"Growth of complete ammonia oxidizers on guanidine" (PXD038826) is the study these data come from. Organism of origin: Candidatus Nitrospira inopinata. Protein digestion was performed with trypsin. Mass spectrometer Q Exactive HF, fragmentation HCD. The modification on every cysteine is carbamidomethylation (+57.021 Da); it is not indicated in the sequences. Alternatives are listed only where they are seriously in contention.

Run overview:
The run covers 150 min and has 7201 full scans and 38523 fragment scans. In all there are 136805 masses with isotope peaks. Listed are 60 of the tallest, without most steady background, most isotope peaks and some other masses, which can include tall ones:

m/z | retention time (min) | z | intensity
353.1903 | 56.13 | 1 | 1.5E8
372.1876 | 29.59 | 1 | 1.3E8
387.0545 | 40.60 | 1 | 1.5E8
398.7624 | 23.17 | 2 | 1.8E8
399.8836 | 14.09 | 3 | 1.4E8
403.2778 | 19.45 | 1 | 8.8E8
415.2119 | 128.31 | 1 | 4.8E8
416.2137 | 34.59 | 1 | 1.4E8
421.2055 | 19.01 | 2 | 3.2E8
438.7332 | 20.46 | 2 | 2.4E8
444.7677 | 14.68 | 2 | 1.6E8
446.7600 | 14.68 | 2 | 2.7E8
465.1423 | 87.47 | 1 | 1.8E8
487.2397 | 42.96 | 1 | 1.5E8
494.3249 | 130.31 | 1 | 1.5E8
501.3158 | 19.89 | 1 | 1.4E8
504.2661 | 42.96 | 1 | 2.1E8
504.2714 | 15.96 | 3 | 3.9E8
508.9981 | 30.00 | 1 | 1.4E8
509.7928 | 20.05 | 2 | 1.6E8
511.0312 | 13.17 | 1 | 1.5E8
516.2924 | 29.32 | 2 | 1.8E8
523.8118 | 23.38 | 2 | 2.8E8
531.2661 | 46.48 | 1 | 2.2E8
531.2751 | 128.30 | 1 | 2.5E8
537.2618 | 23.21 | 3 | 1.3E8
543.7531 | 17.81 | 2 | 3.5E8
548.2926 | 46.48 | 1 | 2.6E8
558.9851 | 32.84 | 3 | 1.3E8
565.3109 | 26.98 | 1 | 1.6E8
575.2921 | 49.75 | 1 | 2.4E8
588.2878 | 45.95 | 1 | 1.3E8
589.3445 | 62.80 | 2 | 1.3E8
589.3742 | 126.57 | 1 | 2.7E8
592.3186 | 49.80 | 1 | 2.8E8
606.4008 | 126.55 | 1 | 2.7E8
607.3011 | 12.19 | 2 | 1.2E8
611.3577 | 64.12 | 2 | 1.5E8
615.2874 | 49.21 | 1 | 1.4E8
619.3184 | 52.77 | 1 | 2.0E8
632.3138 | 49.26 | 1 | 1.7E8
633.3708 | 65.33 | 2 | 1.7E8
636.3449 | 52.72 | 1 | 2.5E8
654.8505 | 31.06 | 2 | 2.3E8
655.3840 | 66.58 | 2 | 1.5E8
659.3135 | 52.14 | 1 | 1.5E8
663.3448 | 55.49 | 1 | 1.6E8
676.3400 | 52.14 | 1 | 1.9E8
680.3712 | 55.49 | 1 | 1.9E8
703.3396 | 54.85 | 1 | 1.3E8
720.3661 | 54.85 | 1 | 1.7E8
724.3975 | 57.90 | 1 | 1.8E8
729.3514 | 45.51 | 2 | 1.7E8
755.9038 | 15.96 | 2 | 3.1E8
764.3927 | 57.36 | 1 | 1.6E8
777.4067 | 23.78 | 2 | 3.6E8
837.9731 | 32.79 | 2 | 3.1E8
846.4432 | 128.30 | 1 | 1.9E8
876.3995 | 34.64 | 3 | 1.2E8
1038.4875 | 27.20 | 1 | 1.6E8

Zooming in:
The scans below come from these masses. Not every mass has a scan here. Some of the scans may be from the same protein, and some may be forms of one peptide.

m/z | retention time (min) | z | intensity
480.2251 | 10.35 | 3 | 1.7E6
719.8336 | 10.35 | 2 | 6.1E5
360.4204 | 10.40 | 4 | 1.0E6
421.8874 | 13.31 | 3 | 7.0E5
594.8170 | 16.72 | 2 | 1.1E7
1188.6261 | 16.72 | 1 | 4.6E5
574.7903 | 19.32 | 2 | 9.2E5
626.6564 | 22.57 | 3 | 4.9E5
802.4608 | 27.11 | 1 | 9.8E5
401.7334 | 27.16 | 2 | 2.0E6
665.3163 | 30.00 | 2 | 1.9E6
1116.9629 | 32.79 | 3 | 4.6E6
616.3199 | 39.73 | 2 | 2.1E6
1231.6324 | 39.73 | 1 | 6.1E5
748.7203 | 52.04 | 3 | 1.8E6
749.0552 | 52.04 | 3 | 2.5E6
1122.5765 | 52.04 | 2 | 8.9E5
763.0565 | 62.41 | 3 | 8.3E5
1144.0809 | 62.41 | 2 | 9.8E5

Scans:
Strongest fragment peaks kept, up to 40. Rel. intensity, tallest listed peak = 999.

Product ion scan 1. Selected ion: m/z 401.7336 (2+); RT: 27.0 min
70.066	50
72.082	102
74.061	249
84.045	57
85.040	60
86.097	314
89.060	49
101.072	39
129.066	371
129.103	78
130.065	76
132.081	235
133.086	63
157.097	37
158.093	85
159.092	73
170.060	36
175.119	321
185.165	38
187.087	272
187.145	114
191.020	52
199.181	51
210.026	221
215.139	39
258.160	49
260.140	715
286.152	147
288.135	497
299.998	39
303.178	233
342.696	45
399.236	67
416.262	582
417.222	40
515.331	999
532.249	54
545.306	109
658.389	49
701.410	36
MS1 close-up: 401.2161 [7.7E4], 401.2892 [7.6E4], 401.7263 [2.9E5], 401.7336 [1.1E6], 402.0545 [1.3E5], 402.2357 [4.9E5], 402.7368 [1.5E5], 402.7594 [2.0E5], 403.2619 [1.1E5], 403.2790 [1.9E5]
What it could be:
- TWVLGAR 99%
Protein: Outer membrane protein beta-barrel domain-containing protein (NITINOP_1187, A0A0S4KX02, Candidatus Nitrospira)
Assigned peaks: 72.082 is V immonium, 74.061 is a1, 86.097 is L/I immonium, 101.072 is int(GA-CO), 129.066 is int(GA), 158.093 is y1-NH3, 159.092 is W immonium, 175.119 is y1, 260.140 is a2, 286.152 is y3-NH3, 288.135 is b2, 303.178 is y3, 342.696 is y6-NH3++, 399.236 is y4-NH3, 416.262 is y4, 515.331 is y5, 701.410 is y6

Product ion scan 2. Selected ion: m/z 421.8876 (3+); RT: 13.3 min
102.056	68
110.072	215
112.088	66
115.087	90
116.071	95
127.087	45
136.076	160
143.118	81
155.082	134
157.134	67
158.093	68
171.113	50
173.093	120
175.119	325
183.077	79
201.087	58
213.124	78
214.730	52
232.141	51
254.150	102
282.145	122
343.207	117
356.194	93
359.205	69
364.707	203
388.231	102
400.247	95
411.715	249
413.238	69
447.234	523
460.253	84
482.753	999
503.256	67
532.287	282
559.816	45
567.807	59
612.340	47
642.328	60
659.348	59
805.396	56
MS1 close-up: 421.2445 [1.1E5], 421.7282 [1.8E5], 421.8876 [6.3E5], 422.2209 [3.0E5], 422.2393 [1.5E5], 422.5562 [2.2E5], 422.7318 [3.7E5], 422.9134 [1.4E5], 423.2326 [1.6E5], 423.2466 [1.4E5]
What it could be:
- EAVAAYRDAAAR 99%
Protein: Leucine--tRNA ligase (leuS, A0A0S4KVH2, Candidatus Nitrospira)
Assigned peaks: 102.056 is a1, 112.088 is R-NH3 immonium, 136.076 is Y immonium, 143.118 is int(AV-CO), 158.093 is y1-NH3, 171.113 is int(AV), 173.093 is a2, 175.119 is y1, 183.077 is b2-H2O, 201.087 is b2, 282.145 is b3-H2O, 388.231 is y4, 411.715 is y7++, 447.234 is y8++, 482.753 is y9++, 503.256 is y5, 532.287 is y10++, 567.807 is y11++, 642.328 is y6-NH3, 805.396 is y7-NH3

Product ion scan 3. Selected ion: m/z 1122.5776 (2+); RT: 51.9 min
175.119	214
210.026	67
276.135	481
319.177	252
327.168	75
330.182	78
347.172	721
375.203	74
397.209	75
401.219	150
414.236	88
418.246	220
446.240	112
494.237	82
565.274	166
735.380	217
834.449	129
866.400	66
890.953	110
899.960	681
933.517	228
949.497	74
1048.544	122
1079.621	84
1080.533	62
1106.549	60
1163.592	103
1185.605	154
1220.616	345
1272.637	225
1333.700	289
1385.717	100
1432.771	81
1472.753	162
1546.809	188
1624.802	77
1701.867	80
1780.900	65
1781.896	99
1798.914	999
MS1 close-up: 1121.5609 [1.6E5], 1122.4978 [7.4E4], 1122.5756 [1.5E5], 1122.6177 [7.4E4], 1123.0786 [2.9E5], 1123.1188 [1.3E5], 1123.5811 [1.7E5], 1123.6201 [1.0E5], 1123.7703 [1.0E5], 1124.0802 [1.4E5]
What it could be:
- AGFAVPTQSLSHDVVGIAGFDR 99%
Protein: Outer membrane protein beta-barrel domain-containing protein (NITINOP_1187, A0A0S4KX02, Candidatus Nitrospira)
Assigned peaks: 175.119 is y1, 276.135 is b3, 319.177 is a4, 327.168 is int(PTQ), 347.172 is b4, 375.203 is int(GFAV), 418.246 is a5, 446.240 is b5, 494.237 is y4, 565.274 is y5, 735.380 is y7, 834.449 is y8, 890.953 is y17-H2O++, 899.960 is y17++, 933.517 is y9, 949.497 is y18++, 1048.544 is y10, 1185.605 is y11, 1272.637 is y12, 1385.717 is y13, 1472.753 is y14, 1701.867 is y16, 1780.900 is y17-H2O, 1781.896 is y17-NH3, 1798.914 is y17

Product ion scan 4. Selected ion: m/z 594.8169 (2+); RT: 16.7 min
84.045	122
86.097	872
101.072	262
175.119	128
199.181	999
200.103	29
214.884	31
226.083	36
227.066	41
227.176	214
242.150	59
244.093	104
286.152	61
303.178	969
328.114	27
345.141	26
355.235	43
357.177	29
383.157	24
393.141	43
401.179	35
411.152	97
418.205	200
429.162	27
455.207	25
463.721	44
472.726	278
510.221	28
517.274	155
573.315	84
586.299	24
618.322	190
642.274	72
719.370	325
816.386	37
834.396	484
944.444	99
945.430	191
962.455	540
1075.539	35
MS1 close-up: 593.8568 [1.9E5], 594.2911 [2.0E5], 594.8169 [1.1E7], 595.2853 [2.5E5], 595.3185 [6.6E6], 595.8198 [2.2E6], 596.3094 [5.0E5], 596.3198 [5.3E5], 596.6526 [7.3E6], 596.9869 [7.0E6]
What it could be:
- LIQDTTVDQR 99%
Protein: Lipoprotein (NITINOP_0744, A0A0S4KMX2, Candidatus Nitrospira)
Assigned peaks: 84.045 is Q-NH3 immonium, 86.097 is L/I immonium, 101.072 is Q immonium, 175.119 is y1, 199.181 is a2, 227.176 is b2, 242.150 is int(IQ), 244.093 is int(QD), 286.152 is y2-NH3, 303.178 is y2, 345.141 is int(QDT), 355.235 is b3, 357.177 is int(IQD), 401.179 is y3-NH3, 418.205 is y3, 472.726 is y8-H2O++, 517.274 is y4, 586.299 is p-NH3++, 618.322 is y5, 719.370 is y6, 816.386 is y7-H2O, 834.396 is y7, 944.444 is y8-H2O, 945.430 is y8-NH3, 962.455 is y8, 1075.539 is y9

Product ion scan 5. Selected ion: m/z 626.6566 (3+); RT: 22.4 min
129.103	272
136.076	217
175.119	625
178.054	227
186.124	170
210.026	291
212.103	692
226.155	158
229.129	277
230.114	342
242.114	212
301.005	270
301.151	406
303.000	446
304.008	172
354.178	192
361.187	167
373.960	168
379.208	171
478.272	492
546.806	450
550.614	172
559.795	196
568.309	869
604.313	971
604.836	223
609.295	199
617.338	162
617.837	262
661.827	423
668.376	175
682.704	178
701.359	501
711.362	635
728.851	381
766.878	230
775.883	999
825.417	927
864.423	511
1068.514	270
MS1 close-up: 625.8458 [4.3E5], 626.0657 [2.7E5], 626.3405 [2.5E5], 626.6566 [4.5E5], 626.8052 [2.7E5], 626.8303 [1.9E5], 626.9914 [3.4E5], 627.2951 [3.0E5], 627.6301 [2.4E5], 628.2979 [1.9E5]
What it could be:
- GK[+43.0058]VEVDHDAPRDLVER 30%
- [+43.0058]-GKVEVDHDAPRDLVER 5%
Protein: Leucine--tRNA ligase (leuS, A0A0S4KVH2, Candidatus Nitrospira), if the peptide is right
Assigned peaks, taking the likeliest candidate: 175.119 is y1, 212.103 is b2-NH3, 229.129 is b2, 478.272 is y8++, 550.614 is y14+++, 604.313 is y10++, 661.827 is y11++, 711.362 is y12++, 766.878 is y13-H2O++, 775.883 is y13++, 825.417 is y14++

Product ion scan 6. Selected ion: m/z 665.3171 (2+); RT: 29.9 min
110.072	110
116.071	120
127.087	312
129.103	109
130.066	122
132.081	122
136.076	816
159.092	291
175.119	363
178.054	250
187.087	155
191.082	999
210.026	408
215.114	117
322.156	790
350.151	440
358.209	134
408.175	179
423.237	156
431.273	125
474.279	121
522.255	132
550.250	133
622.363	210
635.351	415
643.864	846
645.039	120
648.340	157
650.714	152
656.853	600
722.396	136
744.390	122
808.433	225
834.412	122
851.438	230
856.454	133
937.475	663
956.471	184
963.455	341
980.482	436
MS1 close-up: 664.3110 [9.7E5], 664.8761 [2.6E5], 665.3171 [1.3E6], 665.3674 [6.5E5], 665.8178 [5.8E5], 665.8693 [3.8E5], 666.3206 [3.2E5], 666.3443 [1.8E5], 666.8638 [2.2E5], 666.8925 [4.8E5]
What it could be:
- YWEEQK[+43.0058]TFR 90%
Protein: Leucine--tRNA ligase (leuS, A0A0S4KVH2, Candidatus Nitrospira)
Assigned peaks: 136.076 is Y immonium, 159.092 is W immonium, 175.119 is y1, 322.156 is a2, 350.151 is b2, 423.237 is y3, 722.396 is y5, 834.412 is y6-NH3, 851.438 is y6, 963.455 is y7-NH3, 980.482 is y7

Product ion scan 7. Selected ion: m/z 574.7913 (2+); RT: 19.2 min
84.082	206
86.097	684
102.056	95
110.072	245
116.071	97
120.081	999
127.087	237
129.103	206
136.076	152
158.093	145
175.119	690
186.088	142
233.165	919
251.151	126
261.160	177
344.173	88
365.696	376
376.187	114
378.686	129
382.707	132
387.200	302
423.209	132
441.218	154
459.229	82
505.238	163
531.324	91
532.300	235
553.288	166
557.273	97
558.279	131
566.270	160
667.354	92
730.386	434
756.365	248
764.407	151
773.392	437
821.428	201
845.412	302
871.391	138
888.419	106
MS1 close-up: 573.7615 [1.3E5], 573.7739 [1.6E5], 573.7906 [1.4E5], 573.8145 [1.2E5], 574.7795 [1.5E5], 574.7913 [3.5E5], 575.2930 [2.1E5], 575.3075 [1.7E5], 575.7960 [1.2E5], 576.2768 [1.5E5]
What it could be:
- FIDPK[+43.0058]NSER 85%
Protein: Leucine--tRNA ligase (leuS, A0A0S4KVH2, Candidatus Nitrospira)
Assigned peaks: 86.097 is L/I immonium, 102.056 is E immonium, 120.081 is F immonium, 158.093 is y1-NH3, 175.119 is y1, 233.165 is a2, 261.160 is b2, 376.187 is b3, 378.686 is y6-NH3++, 387.200 is y6++, 423.209 is b7++, 505.238 is y4, 566.270 is p-NH3++, 756.365 is y6-NH3, 773.392 is y6, 845.412 is b7, 871.391 is y7-NH3, 888.419 is y7

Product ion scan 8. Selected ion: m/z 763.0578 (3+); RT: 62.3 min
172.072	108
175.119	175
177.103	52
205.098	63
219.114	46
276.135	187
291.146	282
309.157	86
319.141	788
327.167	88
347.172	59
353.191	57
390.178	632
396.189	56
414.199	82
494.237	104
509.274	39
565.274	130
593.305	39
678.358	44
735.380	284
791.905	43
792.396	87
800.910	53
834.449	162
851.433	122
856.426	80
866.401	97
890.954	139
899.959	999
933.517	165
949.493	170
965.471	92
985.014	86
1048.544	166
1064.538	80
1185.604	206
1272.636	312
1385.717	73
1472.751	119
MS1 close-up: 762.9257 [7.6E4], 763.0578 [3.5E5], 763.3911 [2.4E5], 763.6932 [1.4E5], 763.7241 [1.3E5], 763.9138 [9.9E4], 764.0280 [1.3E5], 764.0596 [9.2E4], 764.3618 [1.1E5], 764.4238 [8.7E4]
Compared with scan 3, this peptide measures about 43.01 Da heavier. Shared peaks include that scan's y9, y10, y11, y12, y13, y14, y17++ and y18++. Shifted by that mass: scan 3's b3 to 319.141, b4 to 390.178.
What it could be:
- [+43.0058]-AGFAVPTQSLSHDVVGIAGFDR 90%
Protein: Outer membrane protein beta-barrel domain-containing protein (NITINOP_1187, A0A0S4KX02, Candidatus Nitrospira)
Assigned peaks: 172.072 is b2, 175.119 is y1, 177.103 is int(GF-CO), 205.098 is int(GF), 219.114 is y3++, 276.135 is int(GFA), 291.146 is a3, 309.157 is int(PTQ-H2O), 319.141 is b3, 327.167 is int(PTQ), 390.178 is b4, 414.199 is int(PTQS), 494.237 is y4, 565.274 is y5, 593.305 is y11++, 678.358 is y6, 735.380 is y7, 791.905 is y15-H2O++, 792.396 is y15-NH3++, 800.910 is y15++, 834.449 is y8, 851.433 is y16++, 890.954 is y17-H2O++, 899.959 is y17++, 933.517 is y9, 949.493 is y18++, 985.014 is y19++, 1048.544 is y10, 1185.604 is y11, 1272.636 is y12, 1385.717 is y13, 1472.751 is y14

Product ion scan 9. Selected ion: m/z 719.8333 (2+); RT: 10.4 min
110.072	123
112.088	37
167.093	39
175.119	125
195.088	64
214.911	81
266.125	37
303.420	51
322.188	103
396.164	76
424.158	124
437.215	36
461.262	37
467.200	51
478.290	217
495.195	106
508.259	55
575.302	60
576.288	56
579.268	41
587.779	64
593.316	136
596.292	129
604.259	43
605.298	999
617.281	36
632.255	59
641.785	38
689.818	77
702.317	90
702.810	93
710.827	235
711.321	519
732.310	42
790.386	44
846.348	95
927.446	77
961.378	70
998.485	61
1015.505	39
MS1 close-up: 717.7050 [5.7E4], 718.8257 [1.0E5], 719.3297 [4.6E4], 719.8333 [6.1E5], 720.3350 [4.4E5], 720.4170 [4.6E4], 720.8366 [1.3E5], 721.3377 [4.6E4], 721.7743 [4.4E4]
What it could be:
- NDGHAHVDDRFR 99%
Protein: Outer membrane protein beta-barrel domain-containing protein (NITINOP_1187, A0A0S4KX02, Candidatus Nitrospira)
Assigned peaks: 110.072 is H immonium, 112.088 is R-NH3 immonium, 167.093 is int(GH-CO), 175.119 is y1, 195.088 is int(GH), 266.125 is int(GHA), 322.188 is y2, 396.164 is a4, 424.158 is b4, 461.262 is y3-NH3, 467.200 is a5, 478.290 is y3, 495.195 is b5, 508.259 is y8++, 575.302 is y4-H2O, 576.288 is y4-NH3, 593.316 is y4, 596.292 is y10-H2O++, 604.259 is a6, 605.298 is y10++, 632.255 is b6, 710.827 is p-H2O++, 711.321 is p-NH3++, 790.386 is y6-NH3, 846.348 is b8, 927.446 is y7-NH3, 961.378 is b9, 998.485 is y8-NH3, 1015.505 is y8

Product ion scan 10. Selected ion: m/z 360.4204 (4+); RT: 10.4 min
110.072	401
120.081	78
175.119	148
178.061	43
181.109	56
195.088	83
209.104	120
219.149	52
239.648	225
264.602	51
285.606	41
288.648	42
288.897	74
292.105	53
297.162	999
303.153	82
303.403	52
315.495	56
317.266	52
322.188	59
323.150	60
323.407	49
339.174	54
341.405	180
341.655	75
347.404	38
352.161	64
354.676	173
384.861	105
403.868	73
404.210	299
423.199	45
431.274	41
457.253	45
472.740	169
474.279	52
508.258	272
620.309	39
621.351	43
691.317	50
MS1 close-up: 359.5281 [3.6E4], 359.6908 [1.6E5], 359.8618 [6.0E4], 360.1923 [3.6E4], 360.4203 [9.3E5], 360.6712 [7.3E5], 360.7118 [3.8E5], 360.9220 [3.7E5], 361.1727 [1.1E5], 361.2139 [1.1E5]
Same neutral mass as scan 9, at another charge and at about the same time. The peaks in common include that scan's y1, y2 and y8++.
What it could be:
- NDGHAHVDDRFR 99%
Protein: Outer membrane protein beta-barrel domain-containing protein (NITINOP_1187, A0A0S4KX02, Candidatus Nitrospira)
Assigned peaks: 110.072 is H immonium, 120.081 is F immonium, 175.119 is y1, 181.109 is int(HA-CO), 195.088 is int(GH), 209.104 is int(HA), 239.648 is y3++, 288.648 is y4-NH3++, 288.897 is y9++++, 297.162 is y4++, 303.153 is y10++++, 303.403 is y10++++ 13C, 315.495 is y7+++, 322.188 is y2, 339.174 is y8+++, 352.161 is int(HVD), 354.676 is y5++, 384.861 is y9+++, 403.868 is y10+++, 404.210 is y6++, 423.199 is int(AHVD), 472.740 is y7++, 508.258 is y8++, 691.317 is y5-NH3

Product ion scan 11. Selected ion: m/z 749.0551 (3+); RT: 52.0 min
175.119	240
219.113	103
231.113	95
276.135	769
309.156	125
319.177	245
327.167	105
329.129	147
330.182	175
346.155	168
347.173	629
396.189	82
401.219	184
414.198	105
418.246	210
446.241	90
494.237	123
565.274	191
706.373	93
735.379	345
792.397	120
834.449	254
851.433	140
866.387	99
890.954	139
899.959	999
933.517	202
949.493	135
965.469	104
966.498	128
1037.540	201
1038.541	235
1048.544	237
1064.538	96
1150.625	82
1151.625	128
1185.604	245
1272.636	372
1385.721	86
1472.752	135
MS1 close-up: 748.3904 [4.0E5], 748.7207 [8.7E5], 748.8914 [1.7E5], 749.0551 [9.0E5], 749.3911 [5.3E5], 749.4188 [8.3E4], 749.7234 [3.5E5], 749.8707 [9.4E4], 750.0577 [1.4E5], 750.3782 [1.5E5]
What it could be:
- AGFAVPTQSLSHDVVGIAGFDR at M+1 99%
Protein: Outer membrane protein beta-barrel domain-containing protein (NITINOP_1187, A0A0S4KX02, Candidatus Nitrospira)
Assigned peaks: 175.119 is y1, 219.113 is y3++, 276.135 is b3, 309.156 is int(PTQ-H2O), 319.177 is a4, 327.167 is int(PTQ), 347.173 is b4, 414.198 is int(PTQS), 418.246 is a5, 446.241 is b5, 494.237 is y4, 565.274 is y5, 735.379 is y7, 792.397 is y15-NH3++, 834.449 is y8, 851.433 is y16++, 890.954 is y17-H2O++, 899.959 is y17++, 933.517 is y9, 949.493 is y18++, 1048.544 is y10, 1185.604 is y11, 1272.636 is y12, 1385.721 is y13, 1472.752 is y14

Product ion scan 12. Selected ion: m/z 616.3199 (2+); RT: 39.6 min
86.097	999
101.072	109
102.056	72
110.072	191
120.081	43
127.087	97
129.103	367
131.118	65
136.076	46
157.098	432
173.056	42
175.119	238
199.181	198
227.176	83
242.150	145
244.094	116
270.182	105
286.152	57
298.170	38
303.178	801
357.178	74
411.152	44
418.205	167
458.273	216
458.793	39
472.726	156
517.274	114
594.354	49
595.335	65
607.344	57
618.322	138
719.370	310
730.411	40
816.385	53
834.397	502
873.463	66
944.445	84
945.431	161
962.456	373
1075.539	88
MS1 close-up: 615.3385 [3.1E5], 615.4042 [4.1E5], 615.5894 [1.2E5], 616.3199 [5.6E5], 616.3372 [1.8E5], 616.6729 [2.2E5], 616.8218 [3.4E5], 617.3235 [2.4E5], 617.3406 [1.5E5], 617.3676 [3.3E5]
Relative to scan 4, this peptide measures about 43.01 Da heavier. Shared peaks include scan 4's y2, y3, y4, y5, y6, y7, y8 and y9. Shifted by that mass: that scan's b2 to 270.182.
What it could be:
- [+43.0058]-LIQDTTVDQR 85%
Protein: Lipoprotein (NITINOP_0744, A0A0S4KMX2, Candidatus Nitrospira)
Assigned peaks: 86.097 is L/I immonium, 101.072 is Q immonium, 129.103 is a1, 157.098 is b1, 175.119 is y1, 242.150 is int(IQ), 244.094 is int(QD), 270.182 is b2, 286.152 is y2-NH3, 303.178 is y2, 357.178 is int(IQD), 418.205 is y3, 472.726 is y8-H2O++, 517.274 is y4, 618.322 is y5, 719.370 is y6, 816.385 is y7-H2O, 834.397 is y7, 944.445 is y8-H2O, 945.431 is y8-NH3, 962.456 is y8, 1075.539 is y9

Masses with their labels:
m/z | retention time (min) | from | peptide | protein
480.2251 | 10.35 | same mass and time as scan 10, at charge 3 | NDGHAHVDDRFR | Outer membrane protein beta-barrel domain-containing protein (A0A0S4KX02)
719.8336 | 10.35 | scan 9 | NDGHAHVDDRFR | Outer membrane protein beta-barrel domain-containing protein (A0A0S4KX02)
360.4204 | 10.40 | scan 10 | NDGHAHVDDRFR | Outer membrane protein beta-barrel domain-containing protein (A0A0S4KX02)
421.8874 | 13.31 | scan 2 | EAVAAYRDAAAR | leuS
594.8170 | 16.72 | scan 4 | LIQDTTVDQR | Lipoprotein (A0A0S4KMX2)
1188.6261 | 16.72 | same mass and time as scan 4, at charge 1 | LIQDTTVDQR | Lipoprotein (A0A0S4KMX2)
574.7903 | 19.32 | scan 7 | FIDPK[+43.0058]NSER | leuS
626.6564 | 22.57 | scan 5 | GK[+43.0058]VEVDHDAPRDLVER (only a guess) | leuS, if the peptide is right
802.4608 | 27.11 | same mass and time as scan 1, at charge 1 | TWVLGAR | Outer membrane protein beta-barrel domain-containing protein (A0A0S4KX02)
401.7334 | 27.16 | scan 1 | TWVLGAR | Outer membrane protein beta-barrel domain-containing protein (A0A0S4KX02)
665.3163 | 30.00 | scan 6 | YWEEQK[+43.0058]TFR | leuS
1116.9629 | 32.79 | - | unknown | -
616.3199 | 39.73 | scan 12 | [+43.0058]-LIQDTTVDQR | Lipoprotein (A0A0S4KMX2)
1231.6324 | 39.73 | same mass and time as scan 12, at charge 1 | [+43.0058]-LIQDTTVDQR | Lipoprotein (A0A0S4KMX2)
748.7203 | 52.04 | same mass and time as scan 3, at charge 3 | AGFAVPTQSLSHDVVGIAGFDR | Outer membrane protein beta-barrel domain-containing protein (A0A0S4KX02)
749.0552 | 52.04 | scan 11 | AGFAVPTQSLSHDVVGIAGFDR at M+1 | Outer membrane protein beta-barrel domain-containing protein (A0A0S4KX02)
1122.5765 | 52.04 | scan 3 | AGFAVPTQSLSHDVVGIAGFDR | Outer membrane protein beta-barrel domain-containing protein (A0A0S4KX02)
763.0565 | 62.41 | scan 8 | [+43.0058]-AGFAVPTQSLSHDVVGIAGFDR | Outer membrane protein beta-barrel domain-containing protein (A0A0S4KX02)
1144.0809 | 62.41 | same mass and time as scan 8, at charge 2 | [+43.0058]-AGFAVPTQSLSHDVVGIAGFDR | Outer membrane protein beta-barrel domain-containing protein (A0A0S4KX02)

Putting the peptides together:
- Scans 1, 3, 8, 9, 10 and 11: 3 peptides of Outer membrane protein beta-barrel domain-containing protein (NITINOP_1187, A0A0S4KX02, Candidatus Nitrospira). These scans cover residues 44-72 and 195-206 of its 225 residues.
- Scans 2, 6 and 7: 3 peptides of Leucine--tRNA ligase (leuS, A0A0S4KVH2, Candidatus Nitrospira). These scans cover residues 17-25, 278-289 and 512-520 of its 811 residues. Scan 5 may belong here too.